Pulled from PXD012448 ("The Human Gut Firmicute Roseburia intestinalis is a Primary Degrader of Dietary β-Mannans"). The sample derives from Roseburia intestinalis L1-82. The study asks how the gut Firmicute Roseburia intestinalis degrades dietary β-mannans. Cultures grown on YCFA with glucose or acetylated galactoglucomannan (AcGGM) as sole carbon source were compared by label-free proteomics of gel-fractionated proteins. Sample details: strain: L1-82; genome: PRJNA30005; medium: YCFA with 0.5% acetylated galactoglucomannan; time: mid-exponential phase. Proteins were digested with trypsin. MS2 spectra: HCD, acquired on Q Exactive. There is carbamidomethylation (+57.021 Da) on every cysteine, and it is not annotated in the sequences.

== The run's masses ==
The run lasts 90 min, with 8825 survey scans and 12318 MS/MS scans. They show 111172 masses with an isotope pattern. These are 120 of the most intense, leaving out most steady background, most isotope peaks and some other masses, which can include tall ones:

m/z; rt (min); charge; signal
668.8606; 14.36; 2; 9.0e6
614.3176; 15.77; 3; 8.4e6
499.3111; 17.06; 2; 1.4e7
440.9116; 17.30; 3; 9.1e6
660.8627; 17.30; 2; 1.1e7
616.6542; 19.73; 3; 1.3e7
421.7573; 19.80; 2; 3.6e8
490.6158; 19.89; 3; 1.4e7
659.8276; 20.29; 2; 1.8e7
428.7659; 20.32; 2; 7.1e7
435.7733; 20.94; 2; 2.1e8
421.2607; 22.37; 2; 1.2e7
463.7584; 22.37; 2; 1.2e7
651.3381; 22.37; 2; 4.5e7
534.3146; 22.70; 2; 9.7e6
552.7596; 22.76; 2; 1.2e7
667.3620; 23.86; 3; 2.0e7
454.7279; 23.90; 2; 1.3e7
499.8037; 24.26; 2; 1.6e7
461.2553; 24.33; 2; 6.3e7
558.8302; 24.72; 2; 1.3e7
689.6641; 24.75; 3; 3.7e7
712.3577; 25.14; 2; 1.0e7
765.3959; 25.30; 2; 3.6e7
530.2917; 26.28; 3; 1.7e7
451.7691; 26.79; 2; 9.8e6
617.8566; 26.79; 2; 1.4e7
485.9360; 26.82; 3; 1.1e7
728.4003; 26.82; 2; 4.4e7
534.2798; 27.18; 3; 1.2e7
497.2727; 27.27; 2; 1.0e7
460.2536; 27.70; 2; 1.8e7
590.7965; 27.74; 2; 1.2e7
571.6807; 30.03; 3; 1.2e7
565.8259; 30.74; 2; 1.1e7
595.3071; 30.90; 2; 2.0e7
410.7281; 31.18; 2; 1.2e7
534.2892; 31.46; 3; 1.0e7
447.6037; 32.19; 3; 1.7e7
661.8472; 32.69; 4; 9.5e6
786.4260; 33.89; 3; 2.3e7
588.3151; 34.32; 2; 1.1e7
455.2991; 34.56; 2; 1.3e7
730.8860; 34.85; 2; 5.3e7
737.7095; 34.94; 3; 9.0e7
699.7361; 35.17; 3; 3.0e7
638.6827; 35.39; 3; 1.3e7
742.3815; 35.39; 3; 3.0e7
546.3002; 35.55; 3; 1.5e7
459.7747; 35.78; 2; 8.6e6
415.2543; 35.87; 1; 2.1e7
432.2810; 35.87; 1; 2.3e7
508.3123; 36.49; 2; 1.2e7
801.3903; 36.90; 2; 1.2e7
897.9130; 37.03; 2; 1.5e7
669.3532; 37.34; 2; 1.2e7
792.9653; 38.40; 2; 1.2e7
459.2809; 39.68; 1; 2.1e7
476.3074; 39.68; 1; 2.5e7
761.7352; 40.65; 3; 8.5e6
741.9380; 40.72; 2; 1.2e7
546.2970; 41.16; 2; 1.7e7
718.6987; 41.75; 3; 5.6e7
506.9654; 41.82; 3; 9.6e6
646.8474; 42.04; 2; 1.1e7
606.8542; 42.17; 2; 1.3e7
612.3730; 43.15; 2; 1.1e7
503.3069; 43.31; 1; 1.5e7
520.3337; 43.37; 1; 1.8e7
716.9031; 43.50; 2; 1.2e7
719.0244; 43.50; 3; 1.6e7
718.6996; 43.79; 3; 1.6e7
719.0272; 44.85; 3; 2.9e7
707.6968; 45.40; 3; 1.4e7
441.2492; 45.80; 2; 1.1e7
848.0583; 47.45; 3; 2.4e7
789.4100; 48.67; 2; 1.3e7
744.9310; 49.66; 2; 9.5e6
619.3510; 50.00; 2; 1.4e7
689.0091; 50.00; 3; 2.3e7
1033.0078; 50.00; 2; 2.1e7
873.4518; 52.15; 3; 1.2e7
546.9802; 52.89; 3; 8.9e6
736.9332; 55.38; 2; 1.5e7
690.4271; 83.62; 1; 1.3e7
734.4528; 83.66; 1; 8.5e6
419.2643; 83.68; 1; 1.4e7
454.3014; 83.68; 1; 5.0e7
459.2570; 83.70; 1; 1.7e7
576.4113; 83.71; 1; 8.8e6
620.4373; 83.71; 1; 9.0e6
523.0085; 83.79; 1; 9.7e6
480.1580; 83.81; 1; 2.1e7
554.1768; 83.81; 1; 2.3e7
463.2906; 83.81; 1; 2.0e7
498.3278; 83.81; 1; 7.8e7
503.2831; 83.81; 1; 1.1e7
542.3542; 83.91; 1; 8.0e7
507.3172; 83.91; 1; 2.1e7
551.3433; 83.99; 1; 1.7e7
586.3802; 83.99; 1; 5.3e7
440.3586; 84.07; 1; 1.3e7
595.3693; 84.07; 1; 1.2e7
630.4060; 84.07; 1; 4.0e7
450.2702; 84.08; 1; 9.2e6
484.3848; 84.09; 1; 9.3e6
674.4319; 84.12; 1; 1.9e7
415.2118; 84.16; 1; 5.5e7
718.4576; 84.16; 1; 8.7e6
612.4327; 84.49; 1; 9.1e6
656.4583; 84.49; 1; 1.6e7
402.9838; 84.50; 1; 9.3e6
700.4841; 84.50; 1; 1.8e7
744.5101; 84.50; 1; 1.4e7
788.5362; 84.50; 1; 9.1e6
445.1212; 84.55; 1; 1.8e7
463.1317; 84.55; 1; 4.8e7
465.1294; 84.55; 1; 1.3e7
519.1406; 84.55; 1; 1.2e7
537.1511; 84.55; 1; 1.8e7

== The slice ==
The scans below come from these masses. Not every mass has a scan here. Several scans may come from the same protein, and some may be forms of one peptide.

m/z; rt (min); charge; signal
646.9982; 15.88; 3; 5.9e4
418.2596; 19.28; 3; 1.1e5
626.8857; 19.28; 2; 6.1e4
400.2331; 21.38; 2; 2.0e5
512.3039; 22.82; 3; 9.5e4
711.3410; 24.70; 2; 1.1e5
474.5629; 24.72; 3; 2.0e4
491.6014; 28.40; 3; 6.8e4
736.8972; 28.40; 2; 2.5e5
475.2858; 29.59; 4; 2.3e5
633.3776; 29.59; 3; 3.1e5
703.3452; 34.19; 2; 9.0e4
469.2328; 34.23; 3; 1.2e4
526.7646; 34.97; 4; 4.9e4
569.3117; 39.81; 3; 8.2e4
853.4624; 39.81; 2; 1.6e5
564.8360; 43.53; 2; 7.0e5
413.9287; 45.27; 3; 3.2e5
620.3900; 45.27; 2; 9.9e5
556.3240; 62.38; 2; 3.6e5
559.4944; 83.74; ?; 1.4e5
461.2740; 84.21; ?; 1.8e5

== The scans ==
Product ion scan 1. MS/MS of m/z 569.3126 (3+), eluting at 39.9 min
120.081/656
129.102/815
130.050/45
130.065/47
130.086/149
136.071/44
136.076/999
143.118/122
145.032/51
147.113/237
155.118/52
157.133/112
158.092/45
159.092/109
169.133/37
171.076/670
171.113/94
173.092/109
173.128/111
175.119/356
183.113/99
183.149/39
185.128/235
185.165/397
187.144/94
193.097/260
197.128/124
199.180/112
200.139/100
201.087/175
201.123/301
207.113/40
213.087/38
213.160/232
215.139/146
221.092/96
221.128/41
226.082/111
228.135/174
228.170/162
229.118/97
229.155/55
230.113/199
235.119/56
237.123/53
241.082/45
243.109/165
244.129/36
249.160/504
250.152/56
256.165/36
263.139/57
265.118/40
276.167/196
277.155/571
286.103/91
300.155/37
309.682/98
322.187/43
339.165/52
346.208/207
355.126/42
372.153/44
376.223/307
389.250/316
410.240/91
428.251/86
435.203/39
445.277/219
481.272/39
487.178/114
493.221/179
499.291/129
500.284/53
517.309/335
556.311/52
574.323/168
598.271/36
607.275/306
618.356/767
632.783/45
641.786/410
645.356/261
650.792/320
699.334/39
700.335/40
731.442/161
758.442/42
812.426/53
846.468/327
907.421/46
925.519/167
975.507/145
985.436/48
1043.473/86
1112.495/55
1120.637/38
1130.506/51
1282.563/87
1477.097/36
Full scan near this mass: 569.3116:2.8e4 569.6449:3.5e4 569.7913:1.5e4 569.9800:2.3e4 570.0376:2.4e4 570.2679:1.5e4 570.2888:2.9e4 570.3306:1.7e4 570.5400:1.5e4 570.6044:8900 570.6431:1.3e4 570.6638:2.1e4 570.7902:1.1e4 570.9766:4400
Labelled peaks:
mz,ion
175.119,y_1
276.167,y_2
389.250,y_3
517.309,y_4
618.356,y_5
309.682,y_5 2+
731.442,y_6
846.468,y_7
975.507,y_8
277.155,b_2
376.223,b_3
158.092,y_1-NH3
500.284,y_4-NH3
250.152,y_4-H2O 2+
249.160,a_2
372.153,int NQE
487.178,int NQED
136.076,immonium Y
Match: LYVINQEDITQITR, firm
Source protein: Protein phosphatase 2C (stp_1, C7GGW2)

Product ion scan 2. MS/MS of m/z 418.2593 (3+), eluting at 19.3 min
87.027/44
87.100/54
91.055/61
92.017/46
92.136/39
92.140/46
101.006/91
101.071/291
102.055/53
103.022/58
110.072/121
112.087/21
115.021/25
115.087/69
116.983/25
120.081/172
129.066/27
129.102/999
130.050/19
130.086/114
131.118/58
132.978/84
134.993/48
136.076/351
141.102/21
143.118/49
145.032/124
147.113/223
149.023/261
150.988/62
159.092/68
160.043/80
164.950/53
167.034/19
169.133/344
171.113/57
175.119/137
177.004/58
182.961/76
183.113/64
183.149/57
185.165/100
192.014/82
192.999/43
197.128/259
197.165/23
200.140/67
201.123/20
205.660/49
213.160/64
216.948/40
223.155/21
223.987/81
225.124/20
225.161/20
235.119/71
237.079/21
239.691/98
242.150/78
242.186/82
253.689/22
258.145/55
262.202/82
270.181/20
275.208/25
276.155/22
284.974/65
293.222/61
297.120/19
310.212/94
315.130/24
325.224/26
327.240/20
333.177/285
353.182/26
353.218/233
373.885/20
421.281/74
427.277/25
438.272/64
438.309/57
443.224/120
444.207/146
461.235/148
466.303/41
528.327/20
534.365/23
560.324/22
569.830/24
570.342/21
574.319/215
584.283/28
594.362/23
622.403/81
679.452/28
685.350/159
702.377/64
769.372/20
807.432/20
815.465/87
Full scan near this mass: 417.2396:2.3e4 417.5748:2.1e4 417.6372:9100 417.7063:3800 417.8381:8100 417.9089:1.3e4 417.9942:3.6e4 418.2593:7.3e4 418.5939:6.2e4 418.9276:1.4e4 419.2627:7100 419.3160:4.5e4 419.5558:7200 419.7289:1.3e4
Labelled peaks:
mz,ion
147.113,y_1
276.155,y_2
333.177,y_3
461.235,y_4
574.319,y_5
702.377,y_6
815.465,y_7
570.342,y_10 2+
242.186,b_2
438.309,b_4
679.452,b_6
129.102,y_1-H2O
130.086,y_1-NH3
258.145,y_2-H2O
443.224,y_4-H2O
444.207,y_4-NH3
685.350,y_6-NH3
225.161,b_2-NH3
421.281,b_4-NH3
534.365,b_5-NH3
297.120,int QGE-H2O
310.212,int PVL
315.130,int QGE
325.224,int KPV
438.272,int PVLQ
101.071,immonium Q
102.055,immonium E
Match: LKPVLQIQGEK, firm
Source protein: DegV domain-containing protein (RIL182_01630, C7G7Z9)

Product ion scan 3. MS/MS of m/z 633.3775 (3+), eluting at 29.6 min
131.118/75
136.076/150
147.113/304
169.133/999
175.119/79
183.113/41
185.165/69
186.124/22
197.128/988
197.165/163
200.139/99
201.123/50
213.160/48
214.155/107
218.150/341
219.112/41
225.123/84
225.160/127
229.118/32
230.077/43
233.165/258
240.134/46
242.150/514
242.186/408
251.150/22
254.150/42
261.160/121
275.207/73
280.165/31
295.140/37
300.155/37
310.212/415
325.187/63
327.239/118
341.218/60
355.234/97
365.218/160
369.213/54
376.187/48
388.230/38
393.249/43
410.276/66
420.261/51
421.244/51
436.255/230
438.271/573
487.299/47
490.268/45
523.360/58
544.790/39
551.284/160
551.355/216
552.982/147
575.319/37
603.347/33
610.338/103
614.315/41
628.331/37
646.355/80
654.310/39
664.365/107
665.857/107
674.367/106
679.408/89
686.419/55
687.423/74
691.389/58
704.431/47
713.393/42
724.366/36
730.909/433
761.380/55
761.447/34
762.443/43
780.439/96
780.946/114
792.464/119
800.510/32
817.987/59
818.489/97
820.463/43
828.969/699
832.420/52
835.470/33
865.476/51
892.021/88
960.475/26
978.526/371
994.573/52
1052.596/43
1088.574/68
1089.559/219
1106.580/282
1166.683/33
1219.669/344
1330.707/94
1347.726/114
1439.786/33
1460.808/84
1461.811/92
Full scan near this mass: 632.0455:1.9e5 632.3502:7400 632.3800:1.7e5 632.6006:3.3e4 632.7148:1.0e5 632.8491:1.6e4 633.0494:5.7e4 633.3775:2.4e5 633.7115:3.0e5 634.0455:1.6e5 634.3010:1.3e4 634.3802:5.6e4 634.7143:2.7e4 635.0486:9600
Compared with scan 2, the neutral mass is about 645.35 Da heavier. The peaks in common include scan 2's b_2 and y_1. Shifted by that mass: that scan's y_3 to 978.526 (y_9 here), y_4 to 1106.580 (y_10 here), y_5 to 1219.669 (y_11 here), y_6 to 1347.726 (y_12 here), y_7 to 1460.808 (y_13 here).
Labelled peaks:
mz,ion
147.113,y_1
218.150,y_2
365.218,y_3
183.113,y_3 2+
436.255,y_4
551.284,y_5
664.365,y_6
792.464,y_7
978.526,y_9
1106.580,y_10
1219.669,y_11
610.338,y_11 2+
1347.726,y_12
674.367,y_12 2+
1460.808,y_13
730.909,y_13 2+
780.439,y_14 2+
828.969,y_15 2+
552.982,y_15 3+
242.186,b_2
200.139,y_2-H2O
201.123,y_2-NH3
646.355,y_6-H2O
1088.574,y_10-H2O
1089.559,y_10-NH3
544.790,y_10-H2O 2+
1330.707,y_12-NH3
665.857,y_12-NH3 2+
820.463,y_15-NH3 2+
225.160,b_2-NH3
169.133,int PV-CO
185.165,int VL-CO
197.128,int PV
213.160,int VL
214.155,int LQ-CO
219.112,int AF
229.118,int LD
242.150,int LQ
300.155,int LDA
310.212,int PVL
341.218,int VLQ
355.234,int LQI
438.271,int PVLQ
551.355,int PVLQI
780.946,y_14 2+ isotope
1461.811,y_13 isotope
Match: LKPVLQIQGEKLDAFAK, firm
Source protein: DegV domain-containing protein (RIL182_01630, C7G7Z9)

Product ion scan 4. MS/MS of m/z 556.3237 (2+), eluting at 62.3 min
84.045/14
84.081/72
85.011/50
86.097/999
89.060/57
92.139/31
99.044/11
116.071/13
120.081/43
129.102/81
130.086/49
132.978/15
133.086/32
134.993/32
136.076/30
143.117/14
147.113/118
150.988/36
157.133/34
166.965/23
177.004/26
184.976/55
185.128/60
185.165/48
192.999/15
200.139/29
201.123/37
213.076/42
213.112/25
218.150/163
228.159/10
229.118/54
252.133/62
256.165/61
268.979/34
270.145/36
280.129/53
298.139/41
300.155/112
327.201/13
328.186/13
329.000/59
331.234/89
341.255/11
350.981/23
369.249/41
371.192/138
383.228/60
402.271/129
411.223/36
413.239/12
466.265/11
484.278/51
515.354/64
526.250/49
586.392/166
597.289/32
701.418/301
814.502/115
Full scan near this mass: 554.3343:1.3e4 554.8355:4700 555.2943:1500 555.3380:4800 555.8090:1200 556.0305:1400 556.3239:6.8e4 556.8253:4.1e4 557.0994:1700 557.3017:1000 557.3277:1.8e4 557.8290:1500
Labelled peaks:
mz,ion
147.113,y_1
218.150,y_2
331.234,y_3
402.271,y_4
515.354,y_5
586.392,y_6
701.418,y_7
814.502,y_8
298.139,b_3
411.223,b_4
526.250,b_5
597.289,b_6
129.102,y_1-H2O
130.086,y_1-NH3
200.139,y_2-H2O
201.123,y_2-NH3
280.129,b_3-H2O
84.045,a_1
270.145,a_3
383.228,a_4
157.133,int AL-CO
185.128,int AL
229.118,int LD
256.165,int ALA
300.155,int LDA
328.186,int VLD
369.249,int ALAL
371.192,int DALA
413.239,int LDAL
84.081,immonium K-NH3
86.097,immonium L/I
Match: [Gln->pyro-Glu]-QSVLDALALAK, firm
Source protein: DegV domain-containing protein (RIL182_01630, C7G7Z9)

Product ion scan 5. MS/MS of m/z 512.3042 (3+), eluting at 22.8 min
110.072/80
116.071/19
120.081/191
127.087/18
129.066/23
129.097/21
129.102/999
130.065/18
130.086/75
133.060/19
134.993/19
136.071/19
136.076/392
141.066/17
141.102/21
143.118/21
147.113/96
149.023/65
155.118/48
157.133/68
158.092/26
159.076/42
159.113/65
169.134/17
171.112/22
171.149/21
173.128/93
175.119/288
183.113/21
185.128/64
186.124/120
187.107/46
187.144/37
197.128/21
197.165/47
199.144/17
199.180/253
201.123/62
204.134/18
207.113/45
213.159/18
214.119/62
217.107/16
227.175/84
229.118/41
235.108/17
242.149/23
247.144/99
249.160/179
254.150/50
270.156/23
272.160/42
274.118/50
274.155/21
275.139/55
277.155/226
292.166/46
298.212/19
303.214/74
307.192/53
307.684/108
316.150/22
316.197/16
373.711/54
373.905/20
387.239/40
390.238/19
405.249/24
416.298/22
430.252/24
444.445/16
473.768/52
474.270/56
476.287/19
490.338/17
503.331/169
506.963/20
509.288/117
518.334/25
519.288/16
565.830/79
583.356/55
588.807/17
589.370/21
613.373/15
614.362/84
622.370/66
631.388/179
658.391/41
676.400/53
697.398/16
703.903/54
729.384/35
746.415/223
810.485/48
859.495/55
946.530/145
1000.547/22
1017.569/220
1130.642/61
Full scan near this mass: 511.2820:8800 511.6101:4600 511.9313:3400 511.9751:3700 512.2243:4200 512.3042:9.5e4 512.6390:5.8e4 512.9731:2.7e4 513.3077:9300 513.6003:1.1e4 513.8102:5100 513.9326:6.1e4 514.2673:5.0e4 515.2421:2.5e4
Labelled peaks:
mz,ion
175.119,y_1
303.214,y_2
416.298,y_3
503.331,y_4
631.388,y_5
316.197,y_5 2+
746.415,y_6
373.711,y_6 2+
859.495,y_7
430.252,y_7 2+
946.530,y_8
473.768,y_8 2+
1017.569,y_9
509.288,y_9 2+
1130.642,y_10
565.830,y_10 2+
622.370,y_11 2+
703.903,y_12 2+
292.166,b_2
405.249,b_3
518.334,b_4
589.370,b_5
676.400,b_6
158.092,y_1-NH3
613.373,y_5-H2O
614.362,y_5-NH3
307.192,y_5-H2O 2+
307.684,y_5-NH3 2+
729.384,y_6-NH3
1000.547,y_9-NH3
274.155,b_2-H2O
275.139,b_2-NH3
387.239,b_3-H2O
658.391,b_6-H2O
490.338,a_4
141.066,int AS-H2O
157.133,int IA-CO
159.076,int AS
173.128,int SL-CO
183.113,int SL-H2O
185.128,int IA
199.180,int LI-CO
201.123,int SL
227.175,int LI
229.118,int LD
249.160,int YL-CO
254.150,int IAS-H2O
272.160,int IAS
277.155,int YL
298.212,int LIA
316.150,int SLD
390.238,int YLI
136.076,immonium Y
474.270,y_8 2+ isotope
Match: KYLIASLDQSLKR, firm
Source protein: L-glyceraldehyde 3-phosphate reductase (gpr_2, C7G8F9)

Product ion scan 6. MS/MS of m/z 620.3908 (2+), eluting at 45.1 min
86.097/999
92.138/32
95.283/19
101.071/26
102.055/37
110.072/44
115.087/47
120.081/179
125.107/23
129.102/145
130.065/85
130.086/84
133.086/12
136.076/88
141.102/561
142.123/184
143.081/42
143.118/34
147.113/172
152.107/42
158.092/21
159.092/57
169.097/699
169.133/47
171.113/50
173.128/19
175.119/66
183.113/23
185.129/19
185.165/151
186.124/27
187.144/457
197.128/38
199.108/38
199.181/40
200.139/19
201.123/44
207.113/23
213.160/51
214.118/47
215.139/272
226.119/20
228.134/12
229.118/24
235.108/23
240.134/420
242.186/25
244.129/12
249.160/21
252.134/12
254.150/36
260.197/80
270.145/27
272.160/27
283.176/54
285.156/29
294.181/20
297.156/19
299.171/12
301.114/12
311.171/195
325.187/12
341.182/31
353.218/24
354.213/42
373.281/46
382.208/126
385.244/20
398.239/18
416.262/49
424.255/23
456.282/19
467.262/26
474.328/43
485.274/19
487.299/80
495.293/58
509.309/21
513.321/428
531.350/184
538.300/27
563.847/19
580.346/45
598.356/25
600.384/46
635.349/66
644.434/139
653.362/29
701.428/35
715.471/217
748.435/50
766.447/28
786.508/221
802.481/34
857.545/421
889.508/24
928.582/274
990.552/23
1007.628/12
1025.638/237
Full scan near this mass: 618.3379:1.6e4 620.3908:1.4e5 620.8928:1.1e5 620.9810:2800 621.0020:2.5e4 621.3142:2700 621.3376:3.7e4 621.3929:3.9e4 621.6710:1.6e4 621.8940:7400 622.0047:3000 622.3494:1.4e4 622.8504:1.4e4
Labelled peaks:
mz,ion
147.113,y_1
260.197,y_2
373.281,y_3
474.328,y_4
531.350,y_5
644.434,y_6
715.471,y_7
786.508,y_8
857.545,y_9
928.582,y_10
1025.638,y_11
513.321,y_11 2+
563.847,y_12 2+
215.139,b_2
766.447,b_9
129.102,y_1-H2O
130.086,y_1-NH3
242.186,y_2-H2O
385.244,y_8-NH3 2+
456.282,y_10-NH3 2+
1007.628,y_11-H2O
197.128,b_2-H2O
294.181,b_3-H2O
748.435,b_9-H2O
187.144,a_2
115.087,int AA-CO
141.102,int PA-CO
143.081,int AA
143.118,int LG-CO
169.097,int PA
171.113,int LG
185.129,int AL
199.108,int TP
214.118,int AAA
240.134,int PAA
252.134,int TPA-H2O
254.150,int LGT-H2O
270.145,int TPA
272.160,int LGT
285.156,int AAAA
311.171,int PAAA
341.182,int TPAA
382.208,int PAAAA
495.293,int PAAAAL
86.097,immonium L/I
Match: ITPAAAALGTLLK, firm
Source protein: DegV domain-containing protein (RIL182_01630, C7G7Z9)
Probably co-isolated: VLGGADTWATSTTIAGALR (3+), giving y_1 175.119, b_2 213.160, b_5 398.239, y_4 416.262, y_5 487.299, y_6 600.384, y_7 701.428, y_8 802.481, y_9 889.508, y_10 990.552

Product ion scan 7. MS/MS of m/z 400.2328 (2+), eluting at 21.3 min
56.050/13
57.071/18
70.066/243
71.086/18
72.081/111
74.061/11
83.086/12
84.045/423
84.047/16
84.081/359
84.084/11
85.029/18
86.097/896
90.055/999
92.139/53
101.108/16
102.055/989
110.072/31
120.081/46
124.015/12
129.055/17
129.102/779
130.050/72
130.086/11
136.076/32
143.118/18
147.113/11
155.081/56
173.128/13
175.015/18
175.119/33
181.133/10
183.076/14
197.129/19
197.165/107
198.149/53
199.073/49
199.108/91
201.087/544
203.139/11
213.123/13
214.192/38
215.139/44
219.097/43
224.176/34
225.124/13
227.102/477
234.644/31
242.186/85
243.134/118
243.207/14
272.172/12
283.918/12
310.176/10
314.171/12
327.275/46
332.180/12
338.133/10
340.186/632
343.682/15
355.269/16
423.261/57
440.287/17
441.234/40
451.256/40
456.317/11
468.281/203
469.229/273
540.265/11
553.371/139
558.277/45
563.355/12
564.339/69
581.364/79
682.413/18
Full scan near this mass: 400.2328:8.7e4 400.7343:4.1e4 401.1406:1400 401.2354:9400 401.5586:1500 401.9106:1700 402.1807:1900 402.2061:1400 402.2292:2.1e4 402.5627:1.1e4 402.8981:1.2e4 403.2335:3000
Labelled peaks:
mz,ion
90.055,y_1
219.097,y_2
332.180,y_3
558.277,y_5
242.186,b_2
468.281,b_4
234.644,b_4 2+
581.364,b_5
201.087,y_2-H2O
314.171,y_3-H2O
540.265,y_5-H2O
224.176,b_2-H2O
451.256,b_4-NH3
563.355,b_5-H2O
564.339,b_5-NH3
101.108,a_1
214.192,a_2
440.287,a_4
553.371,a_5
340.186,int IPE
469.229,int PELE
70.066,immonium P
84.045,immonium E-H2O
84.081,immonium K-NH3
86.097,immonium L/I
102.055,immonium E
Match: KIPELEA, good
Source protein: DegV domain-containing protein (RIL182_01630, C7G7Z9)

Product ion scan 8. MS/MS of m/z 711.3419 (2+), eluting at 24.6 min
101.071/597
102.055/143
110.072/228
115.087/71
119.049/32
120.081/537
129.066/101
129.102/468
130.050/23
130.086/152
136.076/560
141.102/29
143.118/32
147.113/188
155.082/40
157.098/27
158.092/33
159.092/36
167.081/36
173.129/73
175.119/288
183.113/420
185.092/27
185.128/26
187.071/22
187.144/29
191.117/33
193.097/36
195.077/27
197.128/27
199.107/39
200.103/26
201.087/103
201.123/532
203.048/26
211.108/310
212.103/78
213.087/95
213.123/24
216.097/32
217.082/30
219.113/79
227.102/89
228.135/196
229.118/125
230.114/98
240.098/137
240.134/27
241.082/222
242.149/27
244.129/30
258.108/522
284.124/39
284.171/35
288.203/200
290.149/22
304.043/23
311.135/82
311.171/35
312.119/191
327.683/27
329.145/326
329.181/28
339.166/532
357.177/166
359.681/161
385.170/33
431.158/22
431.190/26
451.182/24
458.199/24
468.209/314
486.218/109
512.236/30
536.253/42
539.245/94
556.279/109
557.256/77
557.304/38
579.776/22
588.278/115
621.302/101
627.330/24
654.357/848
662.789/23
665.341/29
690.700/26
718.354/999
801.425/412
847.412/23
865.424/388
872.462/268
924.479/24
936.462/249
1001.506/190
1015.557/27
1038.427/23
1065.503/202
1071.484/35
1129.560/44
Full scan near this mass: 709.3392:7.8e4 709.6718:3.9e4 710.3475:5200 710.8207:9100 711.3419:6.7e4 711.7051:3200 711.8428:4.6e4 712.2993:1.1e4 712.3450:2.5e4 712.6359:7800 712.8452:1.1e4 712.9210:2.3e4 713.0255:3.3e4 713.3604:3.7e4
Labelled peaks:
mz,ion
175.119,y_1
288.203,y_2
621.302,y_5
718.354,y_6
359.681,y_6 2+
865.424,y_7
936.462,y_8
1065.503,y_9
229.118,b_2
357.177,b_3
486.218,b_4
557.256,b_5
158.092,y_1-NH3
557.304,y_5-CH4SO
654.357,y_6-CH4SO
327.683,y_6-CH4SO 2+
801.425,y_7-CH4SO
847.412,y_7-H2O
872.462,y_8-CH4SO
1001.506,y_9-CH4SO
1129.560,y_10-CH4SO
588.278,y_10-H2O 2+
211.108,b_2-H2O
339.166,b_3-H2O
468.209,b_4-H2O
539.245,b_5-H2O
102.055,a_1
201.123,a_2
329.181,a_3
155.082,int PG
191.117,int AF-CO
201.087,int EA
219.113,int AF
228.135,int VQ
230.114,int QE-CO
240.098,int QE-H2O
258.108,int QE
311.135,int QEA-H2O
329.145,int QEA
431.158,int PGM[Oxidation]E
101.071,immonium Q
120.081,immonium F
Match: EVQEAFPGM[Oxidation]EIR, firm
Source protein: DegV domain-containing protein (RIL182_01630, C7G7Z9)

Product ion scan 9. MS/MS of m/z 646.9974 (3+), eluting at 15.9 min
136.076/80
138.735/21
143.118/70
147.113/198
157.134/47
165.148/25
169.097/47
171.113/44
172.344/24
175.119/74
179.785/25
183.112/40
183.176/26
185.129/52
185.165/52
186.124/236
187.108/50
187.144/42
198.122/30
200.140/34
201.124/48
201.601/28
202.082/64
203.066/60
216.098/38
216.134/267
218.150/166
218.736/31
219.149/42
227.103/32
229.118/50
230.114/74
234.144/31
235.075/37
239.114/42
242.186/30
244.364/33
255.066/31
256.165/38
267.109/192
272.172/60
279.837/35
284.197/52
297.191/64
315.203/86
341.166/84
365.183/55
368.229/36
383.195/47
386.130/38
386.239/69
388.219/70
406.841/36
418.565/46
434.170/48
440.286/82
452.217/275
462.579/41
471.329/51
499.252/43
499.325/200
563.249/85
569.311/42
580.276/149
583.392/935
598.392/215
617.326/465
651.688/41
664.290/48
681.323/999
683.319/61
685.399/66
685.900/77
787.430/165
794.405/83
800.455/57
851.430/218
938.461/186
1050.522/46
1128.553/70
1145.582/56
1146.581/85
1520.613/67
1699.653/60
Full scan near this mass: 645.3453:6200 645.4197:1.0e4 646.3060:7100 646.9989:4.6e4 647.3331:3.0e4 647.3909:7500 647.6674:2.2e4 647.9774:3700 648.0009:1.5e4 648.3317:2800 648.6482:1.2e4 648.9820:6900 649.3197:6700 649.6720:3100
Labelled peaks:
mz,ion
147.113,y_1
218.150,y_2
365.183,y_3
452.217,y_4
580.276,y_5
681.323,y_6
341.166,y_6 2+
794.405,y_7
851.430,y_8
938.461,y_9
216.134,b_2
315.203,b_3
386.239,b_4
499.325,b_5
598.392,b_6
800.455,b_8
1145.582,b_12
200.140,y_2-H2O
201.124,y_2-NH3
388.219,y_4-CH4SO
563.249,y_5-NH3
617.326,y_6-CH4SO
787.430,y_8-CH4SO
198.122,b_2-H2O
297.191,b_3-H2O
368.229,b_4-H2O
1128.553,b_12-NH3
471.329,a_5
143.118,int VA-CO
157.134,int AI-CO
169.097,int VS-H2O
171.113,int VA
185.129,int AI
187.108,int VS
202.082,int SN
203.066,int SD
216.098,int QS
230.114,int TQ
235.075,int SM[Oxidation]
284.197,int VAI
434.170,int QSM[Oxidation]A
Match: SKVAIVSDSNSGITQSM[Oxidation]AK, firm
Source protein: DegV domain-containing protein (RIL182_01630, C7G7Z9)

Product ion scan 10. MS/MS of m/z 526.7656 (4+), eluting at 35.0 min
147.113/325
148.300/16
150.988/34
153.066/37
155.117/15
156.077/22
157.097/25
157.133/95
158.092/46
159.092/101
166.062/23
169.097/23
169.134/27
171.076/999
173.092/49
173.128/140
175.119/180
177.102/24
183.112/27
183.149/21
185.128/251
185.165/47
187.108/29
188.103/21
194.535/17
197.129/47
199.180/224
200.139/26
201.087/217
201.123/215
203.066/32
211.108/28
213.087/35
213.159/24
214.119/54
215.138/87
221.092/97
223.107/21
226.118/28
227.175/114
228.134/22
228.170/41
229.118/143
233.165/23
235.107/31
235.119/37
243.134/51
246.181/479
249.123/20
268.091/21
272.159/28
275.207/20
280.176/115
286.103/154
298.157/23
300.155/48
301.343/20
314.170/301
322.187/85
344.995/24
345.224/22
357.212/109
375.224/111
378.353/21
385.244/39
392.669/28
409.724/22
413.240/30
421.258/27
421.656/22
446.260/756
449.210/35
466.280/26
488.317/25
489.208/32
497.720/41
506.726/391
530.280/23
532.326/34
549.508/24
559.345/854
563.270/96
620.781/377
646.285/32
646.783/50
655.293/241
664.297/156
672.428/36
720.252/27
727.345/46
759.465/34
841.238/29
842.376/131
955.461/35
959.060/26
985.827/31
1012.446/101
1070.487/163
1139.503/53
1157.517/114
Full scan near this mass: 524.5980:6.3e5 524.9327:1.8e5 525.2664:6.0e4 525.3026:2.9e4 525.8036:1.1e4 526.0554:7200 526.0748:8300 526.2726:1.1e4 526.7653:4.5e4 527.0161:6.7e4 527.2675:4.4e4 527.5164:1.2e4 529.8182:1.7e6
Labelled peaks: no ion series assigned
Match: unidentified

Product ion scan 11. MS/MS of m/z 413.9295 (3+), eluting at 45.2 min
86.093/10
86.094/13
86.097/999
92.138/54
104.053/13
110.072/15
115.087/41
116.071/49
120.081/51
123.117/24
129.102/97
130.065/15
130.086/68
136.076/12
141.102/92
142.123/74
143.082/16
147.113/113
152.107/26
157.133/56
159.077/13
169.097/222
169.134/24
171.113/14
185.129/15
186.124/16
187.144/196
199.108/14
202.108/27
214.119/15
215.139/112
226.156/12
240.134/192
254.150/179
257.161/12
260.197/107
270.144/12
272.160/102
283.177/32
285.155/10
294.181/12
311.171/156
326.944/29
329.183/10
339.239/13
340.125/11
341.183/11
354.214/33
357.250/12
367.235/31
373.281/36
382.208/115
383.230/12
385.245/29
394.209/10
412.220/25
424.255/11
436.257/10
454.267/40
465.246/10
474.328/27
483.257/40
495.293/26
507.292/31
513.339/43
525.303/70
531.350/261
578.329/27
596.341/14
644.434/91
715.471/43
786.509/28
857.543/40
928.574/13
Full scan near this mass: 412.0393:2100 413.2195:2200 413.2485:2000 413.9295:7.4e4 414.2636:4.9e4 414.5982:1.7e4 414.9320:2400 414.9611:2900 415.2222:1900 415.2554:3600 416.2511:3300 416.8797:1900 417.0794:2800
The same neutral mass as scan 6, in a different charge state and at about the same time. The peaks in common include scan 6's y_3, y_4, y_5, y_6, y_7, y_8, y_9 and y_10.
Labelled peaks:
mz,ion
147.113,y_1
260.197,y_2
373.281,y_3
187.144,y_3 2+
474.328,y_4
531.350,y_5
644.434,y_6
715.471,y_7
786.509,y_8
857.543,y_9
928.574,y_10
215.139,b_2
383.230,b_4
454.267,b_5
525.303,b_6
596.341,b_7
129.102,y_1-H2O
130.086,y_1-NH3
513.339,y_5-H2O
385.245,y_8-NH3 2+
294.181,b_3-H2O
436.257,b_5-H2O
507.292,b_6-H2O
578.329,b_7-H2O
115.087,int AA-CO
141.102,int PA-CO
143.082,int AA
157.133,int AL-CO
159.077,int GT
169.097,int PA
171.113,int LG
185.129,int AL
199.108,int TP
214.119,int AAA
240.134,int PAA
254.150,int LGT-H2O
270.144,int TPA
272.160,int LGT
285.155,int AAAA
311.171,int PAAA
341.183,int TPAA
382.208,int PAAAA
495.293,int PAAAAL
86.097,immonium L/I
Match: ITPAAAALGTLLK, firm
Source protein: DegV domain-containing protein (RIL182_01630, C7G7Z9)

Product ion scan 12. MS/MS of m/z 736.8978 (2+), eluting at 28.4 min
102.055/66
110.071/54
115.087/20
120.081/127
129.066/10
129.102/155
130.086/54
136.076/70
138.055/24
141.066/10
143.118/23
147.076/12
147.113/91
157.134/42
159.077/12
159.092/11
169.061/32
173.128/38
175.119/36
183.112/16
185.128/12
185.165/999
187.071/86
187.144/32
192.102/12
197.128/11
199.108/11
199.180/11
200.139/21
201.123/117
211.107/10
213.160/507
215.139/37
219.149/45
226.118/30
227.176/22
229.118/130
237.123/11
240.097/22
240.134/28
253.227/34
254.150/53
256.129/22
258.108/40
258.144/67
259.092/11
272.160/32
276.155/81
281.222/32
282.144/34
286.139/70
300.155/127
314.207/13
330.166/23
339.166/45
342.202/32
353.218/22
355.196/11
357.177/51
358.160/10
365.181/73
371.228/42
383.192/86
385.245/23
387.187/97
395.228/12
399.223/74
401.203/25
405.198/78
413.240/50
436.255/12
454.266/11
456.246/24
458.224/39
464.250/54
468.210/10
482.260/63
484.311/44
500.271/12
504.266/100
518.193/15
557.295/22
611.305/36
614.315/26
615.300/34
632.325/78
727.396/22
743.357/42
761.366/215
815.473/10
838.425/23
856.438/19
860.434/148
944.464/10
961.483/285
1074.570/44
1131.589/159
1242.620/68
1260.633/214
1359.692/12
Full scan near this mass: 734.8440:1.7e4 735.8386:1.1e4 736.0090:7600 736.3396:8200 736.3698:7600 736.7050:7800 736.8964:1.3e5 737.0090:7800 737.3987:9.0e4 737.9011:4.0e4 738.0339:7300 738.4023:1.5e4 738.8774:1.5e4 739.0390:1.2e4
Labelled peaks:
mz,ion
147.113,y_1
276.155,y_2
405.198,y_3
504.266,y_4
632.325,y_5
761.366,y_6
860.434,y_7
961.483,y_8
1074.570,y_9
1131.589,y_10
1260.633,y_11
1359.692,y_12
213.160,b_2
342.202,b_3
399.223,b_4
129.102,y_1-H2O
130.086,y_1-NH3
258.144,y_2-H2O
387.187,y_3-H2O
614.315,y_5-H2O
615.300,y_5-NH3
743.357,y_6-H2O
944.464,y_8-NH3
557.295,y_10-H2O 2+
1242.620,y_11-H2O
185.165,a_2
314.207,a_3
371.228,a_4
159.077,int EG-CO
169.061,int EG-H2O
173.128,int TV-CO
183.112,int TV-H2O
187.071,int EG
187.144,int LT-CO
197.128,int LT-H2O
201.123,int TV
211.107,int VE-H2O
215.139,int LT
229.118,int VE
240.097,int EQ-H2O
254.150,int GLT-H2O
258.108,int EQ
259.092,int EE
272.160,int GLT
282.144,int EGL-H2O
286.139,int VEG
300.155,int EGL
330.166,int TVE
339.166,int VEQ-H2O
357.177,int VEQ
358.160,int VEE
401.203,int EGLT
456.246,int VEQV
458.224,int TVEQ
102.055,immonium E
Match: LVEGLTVEQVEEK, firm
Source protein: ribonucleoside-diphosphate reductase (RIL182_00720, C7G9N1)

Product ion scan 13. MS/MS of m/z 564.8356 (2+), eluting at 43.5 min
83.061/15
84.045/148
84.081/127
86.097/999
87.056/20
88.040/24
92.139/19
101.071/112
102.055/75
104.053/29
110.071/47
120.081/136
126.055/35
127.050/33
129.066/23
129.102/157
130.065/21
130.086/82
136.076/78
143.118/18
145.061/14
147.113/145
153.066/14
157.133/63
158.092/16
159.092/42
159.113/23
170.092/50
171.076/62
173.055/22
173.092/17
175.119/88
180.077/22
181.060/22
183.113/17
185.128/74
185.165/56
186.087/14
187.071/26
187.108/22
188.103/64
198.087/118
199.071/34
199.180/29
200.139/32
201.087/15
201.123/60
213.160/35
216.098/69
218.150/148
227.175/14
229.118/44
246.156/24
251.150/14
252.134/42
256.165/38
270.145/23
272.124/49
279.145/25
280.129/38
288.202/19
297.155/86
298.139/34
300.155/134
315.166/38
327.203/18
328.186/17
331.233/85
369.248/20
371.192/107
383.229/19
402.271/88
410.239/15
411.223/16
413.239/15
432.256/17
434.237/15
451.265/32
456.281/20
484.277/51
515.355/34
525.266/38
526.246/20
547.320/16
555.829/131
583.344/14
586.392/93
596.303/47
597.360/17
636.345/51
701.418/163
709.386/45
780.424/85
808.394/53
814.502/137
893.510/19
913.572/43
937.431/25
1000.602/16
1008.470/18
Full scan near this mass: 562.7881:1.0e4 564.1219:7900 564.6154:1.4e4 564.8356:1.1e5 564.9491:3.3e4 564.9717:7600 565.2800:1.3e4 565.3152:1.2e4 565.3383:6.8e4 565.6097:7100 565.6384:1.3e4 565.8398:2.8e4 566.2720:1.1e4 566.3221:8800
Against scan 4, this peptide measures about 17.02 Da heavier. Recurring here: that scan's y_1, y_2, y_3, y_4, y_5, y_6, y_7 and y_8. Shifted by that mass: that scan's b_3 to 315.166.
Labelled peaks:
mz,ion
147.113,y_1
218.150,y_2
331.233,y_3
402.271,y_4
515.355,y_5
586.392,y_6
701.418,y_7
814.502,y_8
913.572,y_9
1000.602,y_10
216.098,b_2
315.166,b_3
129.102,y_1-H2O
130.086,y_1-NH3
200.139,y_2-H2O
201.123,y_2-NH3
198.087,b_2-H2O
199.071,b_2-NH3
297.155,b_3-H2O
298.139,b_3-NH3
410.239,b_4-H2O
411.223,b_4-NH3
525.266,b_5-H2O
526.246,b_5-NH3
596.303,b_6-H2O
709.386,b_7-H2O
780.424,b_8-H2O
893.510,b_9-H2O
101.071,a_1
188.103,a_2
555.829,p-H2O 2+
157.133,int AL-CO
159.113,int SV-CO
185.128,int AL
185.165,int VL-CO
187.071,int DA
187.108,int SV
213.160,int VL
229.118,int LD
256.165,int ALA
300.155,int LDA
328.186,int VLD
369.248,int ALAL
371.192,int DALA
413.239,int LDAL
84.045,immonium Q-NH3
84.081,immonium K-NH3
86.097,immonium L/I
88.040,immonium D
Match: QSVLDALALAK, firm
Source protein: DegV domain-containing protein (RIL182_01630, C7G7Z9)

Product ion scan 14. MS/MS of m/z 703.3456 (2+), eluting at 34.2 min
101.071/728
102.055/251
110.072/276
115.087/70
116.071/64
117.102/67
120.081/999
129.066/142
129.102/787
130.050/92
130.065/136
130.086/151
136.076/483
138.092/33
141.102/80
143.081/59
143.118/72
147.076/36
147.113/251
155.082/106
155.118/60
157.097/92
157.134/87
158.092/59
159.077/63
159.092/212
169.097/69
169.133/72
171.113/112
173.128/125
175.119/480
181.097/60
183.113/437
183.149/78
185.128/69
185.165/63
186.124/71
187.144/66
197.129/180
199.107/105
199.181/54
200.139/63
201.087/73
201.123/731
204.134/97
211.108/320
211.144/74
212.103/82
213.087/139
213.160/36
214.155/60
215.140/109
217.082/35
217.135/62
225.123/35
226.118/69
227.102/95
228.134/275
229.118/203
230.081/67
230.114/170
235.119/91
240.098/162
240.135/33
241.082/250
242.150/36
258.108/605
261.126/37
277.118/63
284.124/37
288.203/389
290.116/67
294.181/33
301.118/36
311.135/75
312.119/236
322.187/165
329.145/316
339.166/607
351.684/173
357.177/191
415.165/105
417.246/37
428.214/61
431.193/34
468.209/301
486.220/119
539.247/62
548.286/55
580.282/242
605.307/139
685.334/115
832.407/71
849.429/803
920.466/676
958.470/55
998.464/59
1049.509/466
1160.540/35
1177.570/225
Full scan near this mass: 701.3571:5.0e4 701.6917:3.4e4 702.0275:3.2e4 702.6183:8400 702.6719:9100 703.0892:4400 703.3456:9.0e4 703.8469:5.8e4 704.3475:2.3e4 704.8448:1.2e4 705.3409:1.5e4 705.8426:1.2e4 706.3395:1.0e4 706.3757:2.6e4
Relative to scan 8, the neutral mass is about 15.99 Da lighter. Recurring here: scan 8's b_2, b_3, b_4, y_1 and y_2. Moved by the same mass, divided by the ion's charge: that scan's y_5 to 605.307, y_6 2+ to 351.684, y_7 to 849.429, y_8 to 920.466, y_9 to 1049.509.
Labelled peaks:
mz,ion
175.119,y_1
288.203,y_2
417.246,y_3
548.286,y_4
605.307,y_5
351.684,y_6 2+
849.429,y_7
920.466,y_8
1049.509,y_9
1177.570,y_10
229.118,b_2
357.177,b_3
486.220,b_4
158.092,y_1-NH3
685.334,y_6-NH3
832.407,y_7-NH3
1160.540,y_10-NH3
580.282,y_10-H2O 2+
211.108,b_2-H2O
339.166,b_3-H2O
468.209,b_4-H2O
539.247,b_5-H2O
102.055,a_1
201.123,a_2
155.082,int PG
200.139,int VQ-CO
201.087,int EA
228.134,int VQ
230.114,int QE-CO
240.098,int QE-H2O
258.108,int QE
311.135,int QEA-H2O
329.145,int QEA
415.165,int PGME
428.214,int VQEA
431.193,int GMEI
101.071,immonium Q
120.081,immonium F
Match: EVQEAFPGMEIR, firm
Source protein: DegV domain-containing protein (RIL182_01630, C7G7Z9)

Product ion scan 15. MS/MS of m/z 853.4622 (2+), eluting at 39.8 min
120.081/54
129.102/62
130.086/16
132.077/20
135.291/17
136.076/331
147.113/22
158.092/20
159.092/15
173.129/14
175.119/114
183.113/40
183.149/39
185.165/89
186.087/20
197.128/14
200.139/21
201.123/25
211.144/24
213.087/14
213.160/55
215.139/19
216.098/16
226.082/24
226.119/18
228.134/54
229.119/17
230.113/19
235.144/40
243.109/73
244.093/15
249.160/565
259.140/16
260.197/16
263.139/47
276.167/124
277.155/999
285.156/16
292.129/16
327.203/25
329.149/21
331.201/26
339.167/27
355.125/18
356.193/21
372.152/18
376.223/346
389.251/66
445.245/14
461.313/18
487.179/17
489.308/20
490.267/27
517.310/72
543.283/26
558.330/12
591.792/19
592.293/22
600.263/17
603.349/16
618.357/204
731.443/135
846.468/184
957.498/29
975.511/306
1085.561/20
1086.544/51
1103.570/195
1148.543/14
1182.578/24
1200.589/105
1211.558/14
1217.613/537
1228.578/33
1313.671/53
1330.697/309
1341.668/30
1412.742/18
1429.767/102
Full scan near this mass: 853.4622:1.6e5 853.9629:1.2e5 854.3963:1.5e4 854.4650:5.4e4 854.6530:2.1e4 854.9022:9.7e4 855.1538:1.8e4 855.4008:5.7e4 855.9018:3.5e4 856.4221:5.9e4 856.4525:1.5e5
The same neutral mass as scan 1, at another charge and at about the same time. Shared peaks include that scan's y_1, y_2, y_3, y_4, y_5, y_6, y_7 and y_8.
Labelled peaks:
mz,ion
175.119,y_1
276.167,y_2
389.251,y_3
517.310,y_4
618.357,y_5
731.443,y_6
846.468,y_7
975.511,y_8
1103.570,y_9
1217.613,y_10
1330.697,y_11
1429.767,y_12
277.155,b_2
376.223,b_3
489.308,b_4
603.349,b_5
158.092,y_1-NH3
957.498,y_8-H2O
1085.561,y_9-H2O
1086.544,y_9-NH3
543.283,y_9-H2O 2+
1200.589,y_10-NH3
1313.671,y_11-NH3
1412.742,b_12-H2O
249.160,a_2
461.313,a_4
185.165,int VI-CO
197.128,int IT-H2O
200.139,int IN-CO
201.123,int DI-CO
213.160,int VI
215.139,int IT
228.134,int IN
229.119,int DI
230.113,int TQ
235.144,int YV-CO
243.109,int NQ
263.139,int YV
327.203,int VIN
356.193,int INQ
372.152,int NQE
487.179,int NQED
490.267,int YVIN
136.076,immonium Y
Match: LYVINQEDITQITR, firm
Source protein: Protein phosphatase 2C (stp_1, C7GGW2)

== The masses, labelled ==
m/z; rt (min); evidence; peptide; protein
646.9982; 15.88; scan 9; SKVAIVSDSNSGITQSM[Oxidation]AK; DegV domain-containing protein (C7G7Z9)
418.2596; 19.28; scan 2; LKPVLQIQGEK; DegV domain-containing protein (C7G7Z9)
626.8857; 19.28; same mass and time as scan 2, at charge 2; LKPVLQIQGEK; DegV domain-containing protein (C7G7Z9)
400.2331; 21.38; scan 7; KIPELEA; DegV domain-containing protein (C7G7Z9)
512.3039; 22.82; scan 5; KYLIASLDQSLKR; L-glyceraldehyde 3-phosphate reductase (C7G8F9)
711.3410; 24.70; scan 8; EVQEAFPGM[Oxidation]EIR; DegV domain-containing protein (C7G7Z9)
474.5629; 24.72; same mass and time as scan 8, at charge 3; EVQEAFPGM[Oxidation]EIR; DegV domain-containing protein (C7G7Z9)
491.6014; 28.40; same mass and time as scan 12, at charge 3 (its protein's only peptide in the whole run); LVEGLTVEQVEEK; ribonucleoside-diphosphate reductase (C7G9N1) (rests on one peptide)
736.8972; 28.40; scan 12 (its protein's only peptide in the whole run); LVEGLTVEQVEEK; ribonucleoside-diphosphate reductase (C7G9N1) (rests on one peptide)
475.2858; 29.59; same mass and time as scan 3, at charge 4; LKPVLQIQGEKLDAFAK; DegV domain-containing protein (C7G7Z9)
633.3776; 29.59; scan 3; LKPVLQIQGEKLDAFAK; DegV domain-containing protein (C7G7Z9)
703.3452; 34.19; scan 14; EVQEAFPGMEIR; DegV domain-containing protein (C7G7Z9)
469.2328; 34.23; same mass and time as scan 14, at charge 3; EVQEAFPGMEIR; DegV domain-containing protein (C7G7Z9)
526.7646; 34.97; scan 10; unknown; -
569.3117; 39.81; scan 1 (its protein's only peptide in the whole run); LYVINQEDITQITR; Protein phosphatase 2C (C7GGW2) (rests on one peptide)
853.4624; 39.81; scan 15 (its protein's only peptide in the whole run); LYVINQEDITQITR; Protein phosphatase 2C (C7GGW2) (rests on one peptide)
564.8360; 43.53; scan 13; QSVLDALALAK; DegV domain-containing protein (C7G7Z9)
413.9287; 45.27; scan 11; ITPAAAALGTLLK; DegV domain-containing protein (C7G7Z9)
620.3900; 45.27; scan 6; ITPAAAALGTLLK; DegV domain-containing protein (C7G7Z9)
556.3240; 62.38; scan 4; [Gln->pyro-Glu]-QSVLDALALAK; DegV domain-containing protein (C7G7Z9)
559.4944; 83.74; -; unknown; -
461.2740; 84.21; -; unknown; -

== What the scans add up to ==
- Scans 2, 3, 4, 6, 7, 8, 9, 11, 13 and 14: 7 peptides of DegV domain-containing protein (RIL182_01630, C7G7Z9). These scans cover residues 2-20, 124-134, 171-200, 250-261 and 285-291 of its 291 residues.